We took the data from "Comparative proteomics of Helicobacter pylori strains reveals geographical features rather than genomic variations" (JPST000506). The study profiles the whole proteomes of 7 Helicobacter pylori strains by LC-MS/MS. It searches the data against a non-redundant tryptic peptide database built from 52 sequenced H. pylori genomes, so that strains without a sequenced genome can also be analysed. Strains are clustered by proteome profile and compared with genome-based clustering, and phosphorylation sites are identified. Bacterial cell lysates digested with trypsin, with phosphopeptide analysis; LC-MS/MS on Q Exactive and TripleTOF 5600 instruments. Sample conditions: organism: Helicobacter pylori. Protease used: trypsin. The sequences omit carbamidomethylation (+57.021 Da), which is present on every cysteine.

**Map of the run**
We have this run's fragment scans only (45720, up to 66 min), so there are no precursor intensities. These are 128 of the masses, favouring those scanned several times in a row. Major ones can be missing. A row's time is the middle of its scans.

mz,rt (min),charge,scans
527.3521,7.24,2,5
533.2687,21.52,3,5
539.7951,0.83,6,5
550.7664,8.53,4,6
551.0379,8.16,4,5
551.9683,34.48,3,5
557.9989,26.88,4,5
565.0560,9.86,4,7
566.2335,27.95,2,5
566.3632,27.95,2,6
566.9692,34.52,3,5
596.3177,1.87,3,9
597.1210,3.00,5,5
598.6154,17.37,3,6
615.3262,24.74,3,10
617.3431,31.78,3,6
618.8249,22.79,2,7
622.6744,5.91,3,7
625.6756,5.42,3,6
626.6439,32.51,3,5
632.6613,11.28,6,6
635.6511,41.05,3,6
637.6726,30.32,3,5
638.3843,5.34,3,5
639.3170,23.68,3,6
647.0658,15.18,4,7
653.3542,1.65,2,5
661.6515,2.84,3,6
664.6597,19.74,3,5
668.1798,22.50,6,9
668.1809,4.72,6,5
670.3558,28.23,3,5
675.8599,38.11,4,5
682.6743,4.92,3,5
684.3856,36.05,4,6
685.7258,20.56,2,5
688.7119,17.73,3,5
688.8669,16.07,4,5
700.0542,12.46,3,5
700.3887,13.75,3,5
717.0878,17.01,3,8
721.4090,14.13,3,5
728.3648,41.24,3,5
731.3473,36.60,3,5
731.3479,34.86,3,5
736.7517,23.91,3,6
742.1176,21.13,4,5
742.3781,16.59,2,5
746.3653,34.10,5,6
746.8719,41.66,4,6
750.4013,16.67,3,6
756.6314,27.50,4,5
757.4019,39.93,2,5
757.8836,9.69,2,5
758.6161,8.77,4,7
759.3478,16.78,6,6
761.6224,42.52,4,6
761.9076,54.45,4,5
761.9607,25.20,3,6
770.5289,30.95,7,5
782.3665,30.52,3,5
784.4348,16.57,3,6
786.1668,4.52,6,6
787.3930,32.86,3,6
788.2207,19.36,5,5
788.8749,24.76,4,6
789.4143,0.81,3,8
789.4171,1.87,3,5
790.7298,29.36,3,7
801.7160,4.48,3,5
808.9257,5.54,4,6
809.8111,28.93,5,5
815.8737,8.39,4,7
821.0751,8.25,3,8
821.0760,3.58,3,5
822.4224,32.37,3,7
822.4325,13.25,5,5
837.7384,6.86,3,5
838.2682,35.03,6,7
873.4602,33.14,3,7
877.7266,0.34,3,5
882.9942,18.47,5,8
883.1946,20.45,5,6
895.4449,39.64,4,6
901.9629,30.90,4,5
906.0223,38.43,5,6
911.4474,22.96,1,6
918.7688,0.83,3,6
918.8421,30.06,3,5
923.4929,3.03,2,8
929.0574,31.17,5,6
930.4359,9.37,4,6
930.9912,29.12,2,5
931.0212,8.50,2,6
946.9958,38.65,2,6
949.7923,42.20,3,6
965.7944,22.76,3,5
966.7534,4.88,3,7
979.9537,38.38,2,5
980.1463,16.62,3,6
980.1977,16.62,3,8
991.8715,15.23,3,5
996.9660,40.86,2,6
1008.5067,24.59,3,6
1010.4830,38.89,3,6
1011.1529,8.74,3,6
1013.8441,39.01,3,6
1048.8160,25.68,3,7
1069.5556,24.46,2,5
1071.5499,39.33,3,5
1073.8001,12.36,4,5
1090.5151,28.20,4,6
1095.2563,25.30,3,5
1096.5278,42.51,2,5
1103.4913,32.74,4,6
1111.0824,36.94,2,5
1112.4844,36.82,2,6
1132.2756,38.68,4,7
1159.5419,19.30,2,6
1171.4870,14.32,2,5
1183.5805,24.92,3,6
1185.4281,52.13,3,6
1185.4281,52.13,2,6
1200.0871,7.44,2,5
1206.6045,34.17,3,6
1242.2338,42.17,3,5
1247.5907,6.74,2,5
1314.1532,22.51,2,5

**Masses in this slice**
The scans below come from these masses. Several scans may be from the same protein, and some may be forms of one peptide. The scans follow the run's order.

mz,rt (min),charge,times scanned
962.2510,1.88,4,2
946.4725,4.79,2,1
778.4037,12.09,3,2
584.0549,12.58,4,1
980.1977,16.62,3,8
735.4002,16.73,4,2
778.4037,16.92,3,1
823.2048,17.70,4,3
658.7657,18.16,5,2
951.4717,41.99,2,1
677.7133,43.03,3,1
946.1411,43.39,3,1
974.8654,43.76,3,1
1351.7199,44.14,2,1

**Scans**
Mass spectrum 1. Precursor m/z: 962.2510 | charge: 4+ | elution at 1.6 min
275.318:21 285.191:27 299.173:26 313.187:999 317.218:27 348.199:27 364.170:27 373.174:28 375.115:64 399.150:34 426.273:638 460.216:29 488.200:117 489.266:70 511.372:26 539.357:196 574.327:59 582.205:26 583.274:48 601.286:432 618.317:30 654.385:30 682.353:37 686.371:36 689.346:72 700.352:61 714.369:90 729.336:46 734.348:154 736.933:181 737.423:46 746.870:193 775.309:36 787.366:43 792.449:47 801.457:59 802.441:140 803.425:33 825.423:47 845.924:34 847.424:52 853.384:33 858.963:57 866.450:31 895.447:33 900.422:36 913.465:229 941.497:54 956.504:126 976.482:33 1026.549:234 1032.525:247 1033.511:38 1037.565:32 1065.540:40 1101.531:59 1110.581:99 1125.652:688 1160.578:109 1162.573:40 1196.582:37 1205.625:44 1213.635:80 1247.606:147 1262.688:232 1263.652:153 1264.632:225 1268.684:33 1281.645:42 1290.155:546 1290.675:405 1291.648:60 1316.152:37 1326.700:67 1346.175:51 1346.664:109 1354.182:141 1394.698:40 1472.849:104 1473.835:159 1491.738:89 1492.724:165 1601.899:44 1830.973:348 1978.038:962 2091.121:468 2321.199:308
Best hit: NVVLIDSGDLLQGNSAELFNDEPIHPLVRAENDLK at M+1 (unlikely, 35%); or NVVLIDSGDLLQGN[Deamidated]SAELFNDEPIHPLVRAENDLK (unlikely, 30%); or NVVLIDSGDLLQGNSAELFN[Deamidated]DEPIHPLVRAENDLK (unlikely, 25%)
The 1 Da shift has two readings: isotope or deamidation.
Peak labels for the leading candidate: a3 at 285.191; int(LQG) at 299.173; b3 at 313.187; int(IDSG) at 373.174; int(DSGD) at 375.115; b4 at 426.273; y4 at 489.266; b5 at 539.357; y5-NH3 at 601.286; y5 at 618.317; b6 at 654.385; y6 at 689.346; b9-H2O at 895.447; b9 at 913.465; b10 at 1026.549; b25(2+) at 1346.175; b26(2+) at 1394.698

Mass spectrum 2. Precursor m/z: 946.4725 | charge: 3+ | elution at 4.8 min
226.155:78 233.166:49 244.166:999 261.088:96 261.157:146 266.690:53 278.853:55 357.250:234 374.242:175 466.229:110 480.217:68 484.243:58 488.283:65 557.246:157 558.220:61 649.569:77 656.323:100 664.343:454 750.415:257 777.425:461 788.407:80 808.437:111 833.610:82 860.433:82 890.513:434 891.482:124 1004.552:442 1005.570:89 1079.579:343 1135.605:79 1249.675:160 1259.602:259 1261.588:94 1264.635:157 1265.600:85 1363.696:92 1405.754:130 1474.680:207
Best hit: GGHIDLAILGGMEVSQN[Deamidated]GDLANWMIPK (possible, 60%); or GGHIDLAILGGMEVSQNGDLAN[Deamidated]WMIPK (unlikely, 30%)
These differ only in where the modification sits.
Peak labels for the leading candidate: y2-H2O at 226.155; y2 at 244.166; y3 at 357.250; b5 at 480.217; y4 at 488.283; b7 at 664.343; b8 at 777.425; y6 at 788.407; b9 at 890.513; b11 at 1004.552; b12 at 1135.605; y11 at 1259.602; b13 at 1264.635; b14 at 1363.696; y13 at 1474.680

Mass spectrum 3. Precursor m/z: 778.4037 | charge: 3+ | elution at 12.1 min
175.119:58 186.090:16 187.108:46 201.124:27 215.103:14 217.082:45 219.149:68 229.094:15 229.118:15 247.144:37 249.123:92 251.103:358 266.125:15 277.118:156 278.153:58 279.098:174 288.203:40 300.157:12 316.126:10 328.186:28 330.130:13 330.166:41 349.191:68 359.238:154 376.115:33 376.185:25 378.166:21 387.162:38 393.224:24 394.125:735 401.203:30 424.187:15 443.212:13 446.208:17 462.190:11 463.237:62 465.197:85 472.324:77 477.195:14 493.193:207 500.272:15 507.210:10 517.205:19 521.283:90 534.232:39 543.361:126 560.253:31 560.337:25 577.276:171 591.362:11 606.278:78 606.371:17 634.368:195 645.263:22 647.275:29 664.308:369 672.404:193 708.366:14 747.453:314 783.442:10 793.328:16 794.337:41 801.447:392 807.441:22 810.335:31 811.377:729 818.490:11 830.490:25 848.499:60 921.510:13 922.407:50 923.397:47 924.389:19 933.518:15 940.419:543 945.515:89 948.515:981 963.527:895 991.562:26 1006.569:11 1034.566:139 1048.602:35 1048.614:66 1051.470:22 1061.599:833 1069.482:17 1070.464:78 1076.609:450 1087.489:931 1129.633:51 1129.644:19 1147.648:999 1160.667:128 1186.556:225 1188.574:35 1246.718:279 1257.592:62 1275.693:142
Best hit: GVVHQLITDLAVFEFSNNAMK (confident, 99%)
Peak labels: int(DL-CO) at 201.124; int(TD) at 217.082; int(VF-CO) at 219.149; int(NN) at 229.094; int(DL) at 229.118; int(VF) at 247.144; int(FE-CO) at 249.123; int(HQ) at 266.125; int(FE) at 277.118; y2 at 278.153; int(DLA) at 300.157; int(SNN) at 316.126; int(ITD) at 330.166; y3 at 349.191; int(VFE) at 376.185; int(SNNA) at 387.162; b4 at 393.224; int(TDLA) at 401.203; int(FEF) at 424.187; y4-NH3 at 446.208; y4 at 463.237; b5 at 521.283; y5-NH3 at 560.253; y5 at 577.276; a6 at 606.371; b6 at 634.368; y6 at 664.308; b7 at 747.453; y7 at 811.377; b8-H2O at 830.490; b8 at 848.499; y8-H2O at 922.407; y8-NH3 at 923.397; y8 at 940.419; b9-H2O at 945.515; b9 at 963.527; a10 at 1048.614; y9-H2O at 1069.482; y9-NH3 at 1070.464; b10 at 1076.609; y9 at 1087.489; b11-H2O at 1129.633; b11 at 1147.648; y10 at 1186.556; b12 at 1246.718; y11 at 1257.592

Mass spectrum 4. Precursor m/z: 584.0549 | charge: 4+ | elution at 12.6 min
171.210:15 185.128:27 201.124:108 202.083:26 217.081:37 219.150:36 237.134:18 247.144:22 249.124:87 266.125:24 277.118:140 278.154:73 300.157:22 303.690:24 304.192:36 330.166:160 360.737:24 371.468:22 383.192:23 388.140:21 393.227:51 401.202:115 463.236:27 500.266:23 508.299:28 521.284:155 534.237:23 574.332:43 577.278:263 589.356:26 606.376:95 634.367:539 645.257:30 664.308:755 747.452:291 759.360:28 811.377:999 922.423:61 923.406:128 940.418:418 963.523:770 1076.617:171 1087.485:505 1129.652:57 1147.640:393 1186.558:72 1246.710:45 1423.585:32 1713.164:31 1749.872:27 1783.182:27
Same neutral mass as scan 3, in a different charge state and at about the same time. Recurring here: scan 3's y2, y4, y5, y6, y7, y8, y9 and y10.
Best hit: GVVHQLITDLAVFEFSNNAMK (confident, 99%)
Peak labels: int(LA) at 185.128; int(SN) at 202.083; int(TD) at 217.081; int(VF-CO) at 219.150; int(VH) at 237.134; int(VF) at 247.144; int(FE-CO) at 249.124; int(HQ) at 266.125; int(FE) at 277.118; y2 at 278.154; int(DLA) at 300.157; int(ITD) at 330.166; b4 at 393.227; int(TDLA) at 401.202; y4 at 463.236; b5 at 521.284; b11(2+) at 574.332; y5 at 577.278; a6 at 606.376; b6 at 634.367; y6 at 664.308; b7 at 747.452; y7 at 811.377; y8-H2O at 922.423; y8-NH3 at 923.406; y8 at 940.418; b9 at 963.523; b10 at 1076.617; y9 at 1087.485; b11-H2O at 1129.652; b11 at 1147.640; y10 at 1186.558; b12 at 1246.710

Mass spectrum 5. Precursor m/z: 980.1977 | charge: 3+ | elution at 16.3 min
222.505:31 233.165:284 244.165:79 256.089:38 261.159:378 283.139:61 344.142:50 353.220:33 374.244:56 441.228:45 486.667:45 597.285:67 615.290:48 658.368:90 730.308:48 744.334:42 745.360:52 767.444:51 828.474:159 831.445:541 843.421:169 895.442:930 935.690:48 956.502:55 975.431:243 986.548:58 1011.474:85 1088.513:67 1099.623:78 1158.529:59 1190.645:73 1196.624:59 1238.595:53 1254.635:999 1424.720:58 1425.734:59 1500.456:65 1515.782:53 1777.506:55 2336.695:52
Best hit: LFILGESLGGVESLVGIPALM[Oxidation]THACIPK (possible, 60%)
Peak labels: a2 at 233.165; y2 at 244.165; b2 at 261.159; b3 at 374.244; y11 at 1254.635

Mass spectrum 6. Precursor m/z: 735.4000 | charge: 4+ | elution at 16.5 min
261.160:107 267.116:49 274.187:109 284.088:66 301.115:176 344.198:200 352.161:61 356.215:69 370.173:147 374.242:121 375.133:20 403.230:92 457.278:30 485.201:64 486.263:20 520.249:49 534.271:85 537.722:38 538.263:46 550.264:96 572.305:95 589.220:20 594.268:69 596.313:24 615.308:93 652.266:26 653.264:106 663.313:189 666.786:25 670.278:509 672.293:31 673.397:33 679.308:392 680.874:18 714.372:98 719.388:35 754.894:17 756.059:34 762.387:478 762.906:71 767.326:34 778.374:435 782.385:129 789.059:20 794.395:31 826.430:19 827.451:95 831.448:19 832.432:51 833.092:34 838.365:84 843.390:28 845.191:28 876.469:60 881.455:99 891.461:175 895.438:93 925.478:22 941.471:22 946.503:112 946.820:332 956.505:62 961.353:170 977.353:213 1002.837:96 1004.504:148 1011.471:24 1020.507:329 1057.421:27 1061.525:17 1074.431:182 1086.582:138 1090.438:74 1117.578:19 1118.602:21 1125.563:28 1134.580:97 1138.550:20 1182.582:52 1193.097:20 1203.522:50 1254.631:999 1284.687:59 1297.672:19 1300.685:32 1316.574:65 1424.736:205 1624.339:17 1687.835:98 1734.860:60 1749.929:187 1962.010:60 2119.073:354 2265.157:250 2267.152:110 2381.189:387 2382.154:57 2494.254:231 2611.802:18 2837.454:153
Best hit: LFILGESLGGVESLVGIPALM[Oxidation]THACIPK (possible, 60%)
Peak labels: b2 at 261.160; b3 at 374.242; b6 at 673.397; y22(3+) at 756.059; y7 at 826.430; y11 at 1254.631; b13-H2O at 1284.687; y13 at 1424.736
Likely also present: QDMVDDQELLELVEM[Oxidation]EVR/3 at m/z 736.35, with y2 at 274.187; b3 at 375.133; y3 at 403.230; y4 at 550.264; y5 at 679.308; y6 at 778.374; y7 at 891.461; b8 at 961.353; y8 at 1020.507; b11 at 1316.574

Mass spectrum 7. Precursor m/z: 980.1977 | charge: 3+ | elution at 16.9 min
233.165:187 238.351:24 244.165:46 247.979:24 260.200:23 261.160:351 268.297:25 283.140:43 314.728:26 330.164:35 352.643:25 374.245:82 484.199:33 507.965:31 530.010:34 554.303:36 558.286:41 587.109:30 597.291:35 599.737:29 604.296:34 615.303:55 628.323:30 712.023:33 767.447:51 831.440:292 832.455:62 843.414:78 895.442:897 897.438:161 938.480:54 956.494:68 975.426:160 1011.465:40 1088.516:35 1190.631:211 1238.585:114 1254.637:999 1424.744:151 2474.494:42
Best hit: LFILGESLGGVESLVGIPALM[Oxidation]THACIPK (possible, 60%)
Peak labels: a2 at 233.165; y2 at 244.165; b2 at 261.160; b3 at 374.245; y11-CH4SO at 1190.631; y11 at 1254.637; y13 at 1424.744
Likely also present: GVETDLVEIPANWYLDDLPPM[Oxidation]M[Oxidation]FIK/3 at m/z 980.15, with y4 at 554.303; b6 at 615.303; b8 at 843.414; y7 at 895.442; b9 at 956.494; y10 at 1238.585

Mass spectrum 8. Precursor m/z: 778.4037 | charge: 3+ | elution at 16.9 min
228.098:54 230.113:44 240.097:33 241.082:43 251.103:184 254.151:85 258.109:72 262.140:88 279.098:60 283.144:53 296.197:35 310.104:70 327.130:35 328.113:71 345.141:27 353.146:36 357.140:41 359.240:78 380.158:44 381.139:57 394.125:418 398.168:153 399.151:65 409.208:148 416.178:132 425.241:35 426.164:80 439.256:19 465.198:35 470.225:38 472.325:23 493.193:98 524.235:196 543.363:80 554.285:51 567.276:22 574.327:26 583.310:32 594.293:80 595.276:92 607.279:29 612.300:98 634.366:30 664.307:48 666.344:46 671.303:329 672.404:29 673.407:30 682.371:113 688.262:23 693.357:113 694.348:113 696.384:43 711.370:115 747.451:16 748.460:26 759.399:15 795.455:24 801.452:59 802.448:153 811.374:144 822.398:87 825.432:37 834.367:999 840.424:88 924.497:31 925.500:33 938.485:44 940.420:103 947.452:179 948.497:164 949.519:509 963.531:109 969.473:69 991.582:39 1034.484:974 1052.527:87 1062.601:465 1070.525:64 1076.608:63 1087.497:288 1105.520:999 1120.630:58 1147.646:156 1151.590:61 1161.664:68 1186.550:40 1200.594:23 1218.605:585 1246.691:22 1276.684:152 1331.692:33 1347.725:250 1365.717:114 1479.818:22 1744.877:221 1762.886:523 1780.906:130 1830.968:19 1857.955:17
The same precursor as scan 3, but 5 min later. Shared peaks include that scan's b9, b10, b11, y6, y7, y8, y9 and y10.
Best hit: GVVHQLITDLAVFEFSNNAMK (probable, 90%)
Peak labels: b11(2+) at 574.327; b6 at 634.366; y6 at 664.307; b7 at 747.451; y20(3+) at 759.399; y7 at 811.374; y8 at 940.420; b9 at 963.531; b10 at 1076.608; y9 at 1087.497; b11 at 1147.646; y10 at 1186.550

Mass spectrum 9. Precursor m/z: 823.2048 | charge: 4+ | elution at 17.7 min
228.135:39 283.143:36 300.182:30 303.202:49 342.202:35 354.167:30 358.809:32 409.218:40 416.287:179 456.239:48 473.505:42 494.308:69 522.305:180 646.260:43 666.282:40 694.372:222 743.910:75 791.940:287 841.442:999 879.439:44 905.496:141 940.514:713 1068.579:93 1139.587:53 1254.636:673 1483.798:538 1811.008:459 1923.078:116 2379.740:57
Best hit: IAPHIPIHLSTQANVLNTLDAQVFYDLGVK at M+2 (probable, 85%)
Peak labels: int(LN) at 228.135; y3 at 303.202; y4 at 416.287; y6 at 694.372; y7 at 841.442; y8 at 940.514; y9 at 1068.579; y11 at 1254.636

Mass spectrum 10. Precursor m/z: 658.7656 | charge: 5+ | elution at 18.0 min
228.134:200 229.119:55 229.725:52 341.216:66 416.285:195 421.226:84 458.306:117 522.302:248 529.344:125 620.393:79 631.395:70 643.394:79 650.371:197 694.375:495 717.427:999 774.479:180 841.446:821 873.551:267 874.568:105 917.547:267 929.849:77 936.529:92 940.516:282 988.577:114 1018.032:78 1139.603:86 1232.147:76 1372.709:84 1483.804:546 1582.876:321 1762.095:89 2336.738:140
Best hit: IAPHIPIHLSTQANVLNTLDAQVFYDLGVK at M+2 (possible, 55%)
Peak labels: y4 at 416.285; y7(2+) at 421.226; y6 at 694.375; y7 at 841.446; y8 at 940.516; y10 at 1139.603

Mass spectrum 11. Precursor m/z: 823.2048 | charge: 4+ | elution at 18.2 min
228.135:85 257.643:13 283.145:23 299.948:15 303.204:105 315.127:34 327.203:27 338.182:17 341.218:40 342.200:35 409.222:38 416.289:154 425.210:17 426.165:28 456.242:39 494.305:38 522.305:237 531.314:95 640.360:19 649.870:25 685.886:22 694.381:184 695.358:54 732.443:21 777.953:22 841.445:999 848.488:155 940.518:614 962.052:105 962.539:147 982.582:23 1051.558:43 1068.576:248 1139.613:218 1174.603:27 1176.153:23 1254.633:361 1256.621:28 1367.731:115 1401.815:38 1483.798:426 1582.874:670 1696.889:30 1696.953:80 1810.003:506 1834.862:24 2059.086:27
Best hit: IAPHIPIHLSTQANVLNTLDAQVFYDLGVK at M+2 (likely, 80%); or IAPHIPIHLSTQANVLN[Deamidated]TLDAQVFYDLGVK at M+1 (unlikely, 5%)
The 1 Da shift has two readings: isotope or deamidation.
Peak labels for the leading candidate: int(LN) at 228.135; y3 at 303.204; int(NVL) at 327.203; int(HLS) at 338.182; y4 at 416.289; int(FYD) at 426.165; y5 at 531.314; y6 at 694.381; y7 at 841.445; y8 at 940.518; y9-NH3 at 1051.558; y9 at 1068.576; y10 at 1139.613; y11 at 1254.633; y12 at 1367.731

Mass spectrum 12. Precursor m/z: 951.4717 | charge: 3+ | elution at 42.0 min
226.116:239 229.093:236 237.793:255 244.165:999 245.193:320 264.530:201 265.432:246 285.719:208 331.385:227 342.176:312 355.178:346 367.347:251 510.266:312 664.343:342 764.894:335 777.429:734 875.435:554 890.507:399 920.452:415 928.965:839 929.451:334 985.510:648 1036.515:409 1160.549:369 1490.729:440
Best hit: GGHIDLAILGGMEVSQNGDLANWM[Oxidation]IPK (possible, 55%)
Peak labels: y2 at 244.165; b7 at 664.343; b8 at 777.429; y7 at 875.435; b9 at 890.507

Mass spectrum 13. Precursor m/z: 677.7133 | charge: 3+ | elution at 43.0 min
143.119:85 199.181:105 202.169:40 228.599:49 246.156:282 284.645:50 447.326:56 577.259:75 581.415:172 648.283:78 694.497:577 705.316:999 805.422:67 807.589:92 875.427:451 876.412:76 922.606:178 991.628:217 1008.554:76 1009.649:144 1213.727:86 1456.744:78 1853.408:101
Best hit: RVVILLLDSFGIGASEDAR (confident, 99%)
Peak labels: y2 at 246.156; y5 at 577.259; b5 at 581.415; y6 at 648.283; b6 at 694.497; y7 at 705.316; b7 at 807.589; y9 at 875.427; b8 at 922.606; b9-H2O at 991.628; b9 at 1009.649; b11 at 1213.727

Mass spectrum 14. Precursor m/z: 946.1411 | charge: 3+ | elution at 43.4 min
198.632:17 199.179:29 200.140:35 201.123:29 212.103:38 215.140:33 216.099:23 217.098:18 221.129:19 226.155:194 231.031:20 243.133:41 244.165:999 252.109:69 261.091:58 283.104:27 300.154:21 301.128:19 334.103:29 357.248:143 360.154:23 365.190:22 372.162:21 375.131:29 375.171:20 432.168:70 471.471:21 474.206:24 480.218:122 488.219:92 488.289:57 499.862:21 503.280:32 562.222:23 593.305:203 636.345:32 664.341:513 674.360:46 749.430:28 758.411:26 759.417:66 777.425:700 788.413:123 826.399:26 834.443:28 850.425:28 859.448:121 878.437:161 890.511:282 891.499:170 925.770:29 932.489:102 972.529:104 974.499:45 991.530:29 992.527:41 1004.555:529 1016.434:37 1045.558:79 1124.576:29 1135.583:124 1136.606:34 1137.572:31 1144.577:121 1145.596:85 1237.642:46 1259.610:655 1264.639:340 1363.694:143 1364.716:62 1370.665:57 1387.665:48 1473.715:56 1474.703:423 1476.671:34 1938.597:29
Best hit: GGHIDLAILGGMEVSQNGDLANWMIPK (confident, 99%)
Peak labels: int(SQ) at 216.099; y2-H2O at 226.155; y2 at 244.165; b3 at 252.109; int(ME) at 261.091; int(DLA) at 300.154; int(NW) at 301.128; y3 at 357.248; b4 at 365.190; int(GGME) at 375.131; int(NWM) at 432.168; b5 at 480.218; y4 at 488.289; b6 at 593.305; a7 at 636.345; b7 at 664.341; y5 at 674.360; a8 at 749.430; b8-H2O at 759.417; b8 at 777.425; y6 at 788.413; y7 at 859.448; b9 at 890.511; y8 at 972.529; b11 at 1004.555; b12 at 1135.583; y10 at 1144.577; b13 at 1264.639; b14 at 1363.694; y13 at 1473.715

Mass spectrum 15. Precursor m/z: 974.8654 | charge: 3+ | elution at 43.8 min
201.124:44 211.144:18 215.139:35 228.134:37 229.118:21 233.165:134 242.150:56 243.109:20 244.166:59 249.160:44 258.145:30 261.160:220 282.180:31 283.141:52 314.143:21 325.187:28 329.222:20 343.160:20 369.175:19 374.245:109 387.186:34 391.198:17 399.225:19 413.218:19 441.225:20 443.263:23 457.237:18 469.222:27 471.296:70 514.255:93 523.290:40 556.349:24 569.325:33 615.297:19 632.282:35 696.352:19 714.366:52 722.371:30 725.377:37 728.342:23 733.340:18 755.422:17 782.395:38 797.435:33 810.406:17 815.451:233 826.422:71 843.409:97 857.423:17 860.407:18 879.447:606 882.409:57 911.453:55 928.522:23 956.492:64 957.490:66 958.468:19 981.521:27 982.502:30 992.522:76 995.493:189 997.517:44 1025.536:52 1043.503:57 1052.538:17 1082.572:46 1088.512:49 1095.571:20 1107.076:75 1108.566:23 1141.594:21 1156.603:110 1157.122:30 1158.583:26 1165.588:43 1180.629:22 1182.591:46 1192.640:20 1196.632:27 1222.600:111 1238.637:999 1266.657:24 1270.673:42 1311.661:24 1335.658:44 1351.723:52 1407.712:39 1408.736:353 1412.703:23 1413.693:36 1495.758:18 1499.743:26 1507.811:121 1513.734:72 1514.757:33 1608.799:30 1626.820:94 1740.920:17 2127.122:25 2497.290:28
Best hit: LFILGESLGGVESLVGIPALMTHACIPK (probable, 90%)
Peak labels: int(LGG) at 228.134; a2 at 233.165; y2 at 244.166; int(SLG) at 258.145; b2 at 261.160; int(IPA) at 282.180; int(GGVE) at 343.160; b3 at 374.245; int(LGES) at 387.186; y6 at 725.377; y7 at 826.422; y20(2+) at 1025.536; y9-H2O at 1052.538; y10 at 1141.594; y11 at 1238.637; y25-NH3(2+) at 1266.657; y12 at 1351.723; y13 at 1408.736; y14 at 1507.811

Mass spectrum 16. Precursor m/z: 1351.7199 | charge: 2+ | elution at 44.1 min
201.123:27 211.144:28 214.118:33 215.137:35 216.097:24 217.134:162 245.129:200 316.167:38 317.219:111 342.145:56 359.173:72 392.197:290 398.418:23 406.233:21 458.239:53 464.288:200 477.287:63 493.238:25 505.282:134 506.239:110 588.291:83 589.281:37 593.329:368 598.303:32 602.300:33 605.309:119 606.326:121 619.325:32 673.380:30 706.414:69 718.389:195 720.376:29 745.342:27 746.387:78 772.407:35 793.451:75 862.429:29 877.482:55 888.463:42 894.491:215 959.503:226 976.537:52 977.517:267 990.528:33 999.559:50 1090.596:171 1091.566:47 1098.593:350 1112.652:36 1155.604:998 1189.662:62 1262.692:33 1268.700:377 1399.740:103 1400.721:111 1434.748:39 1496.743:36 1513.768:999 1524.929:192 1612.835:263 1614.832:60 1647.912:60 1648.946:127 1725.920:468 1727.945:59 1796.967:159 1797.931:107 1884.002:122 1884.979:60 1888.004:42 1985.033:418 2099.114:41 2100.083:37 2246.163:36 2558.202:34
Best hit: VNPFFITSALVNMIGGFTSIEFGIK (confident, 99%)
Peak labels: int(SI) at 201.123; b2 at 214.118; int(IT) at 215.137; int(PF-CO) at 217.134; int(PF) at 245.129; y3 at 317.219; int(NPF) at 359.173; int(PFF) at 392.197; b4 at 458.239; y4 at 464.288; int(PFFI) at 505.282; int(NPFF) at 506.239; b5-NH3 at 588.291; y5 at 593.329; b5 at 605.309; int(PFFIT) at 606.326; y6 at 706.414; b6 at 718.389; y7 at 793.451; y8-NH3 at 877.482; b8-H2O at 888.463; y8 at 894.491; b9-H2O at 959.503; b9 at 977.517; b10 at 1090.596; y10 at 1098.593; y11 at 1155.604; b11 at 1189.662; y12 at 1268.700; y13 at 1399.740; b13 at 1434.748; y14-NH3 at 1496.743; y14 at 1513.768; y15 at 1612.835; y16 at 1725.920; y17 at 1796.967; y18 at 1884.002; y19 at 1985.033

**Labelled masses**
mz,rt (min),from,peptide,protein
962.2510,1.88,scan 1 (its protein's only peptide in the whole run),NVVLIDSGDLLQGNSAELFNDEPIHPLVRAENDLK at M+1 (uncertain),Bifunctional metallophosphatase/5'-nucleotidase (A0A2A6XEZ4) (rests on one peptide)
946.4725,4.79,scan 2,GGHIDLAILGGMEVSQN[Deamidated]GDLANWMIPK (site uncertain),scoB
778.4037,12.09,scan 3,GVVHQLITDLAVFEFSNNAMK,scoB
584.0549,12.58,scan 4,GVVHQLITDLAVFEFSNNAMK,scoB
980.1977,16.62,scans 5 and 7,LFILGESLGGVESLVGIPALM[Oxidation]THACIPK (uncertain),"metB, if the peptide is right"
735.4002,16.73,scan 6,LFILGESLGGVESLVGIPALM[Oxidation]THACIPK (uncertain),"metB, if the peptide is right"
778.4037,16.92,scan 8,GVVHQLITDLAVFEFSNNAMK,scoB
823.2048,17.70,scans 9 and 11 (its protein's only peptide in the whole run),IAPHIPIHLSTQANVLNTLDAQVFYDLGVK at M+2,Protease (A0AB73QKL4) (rests on one peptide)
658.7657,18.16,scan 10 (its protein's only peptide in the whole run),IAPHIPIHLSTQANVLNTLDAQVFYDLGVK at M+2 (uncertain),"Protease (A0AB73QKL4), if the peptide is right (rests on one peptide)"
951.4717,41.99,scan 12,GGHIDLAILGGMEVSQNGDLANWM[Oxidation]IPK (uncertain),"scoB, if the peptide is right"
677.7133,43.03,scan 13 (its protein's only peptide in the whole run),RVVILLLDSFGIGASEDAR,deoB (rests on one peptide)
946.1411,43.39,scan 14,GGHIDLAILGGMEVSQNGDLANWMIPK,scoB
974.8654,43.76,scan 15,LFILGESLGGVESLVGIPALMTHACIPK,metB
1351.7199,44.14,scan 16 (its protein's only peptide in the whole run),VNPFFITSALVNMIGGFTSIEFGIK,3-oxoacyl-[acyl-carrier-protein] synthase 2 (A0AB37UZL3) (rests on one peptide)

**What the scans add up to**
- Scans 2, 3, 4, 8 and 14: 2 peptides of Succinyl-CoA:3-ketoacid coenzyme A transferase subunit B (scoB, P56007). These scans cover residues 90-116 and 162-182 of its 207 residues. Scan 12 may belong here too.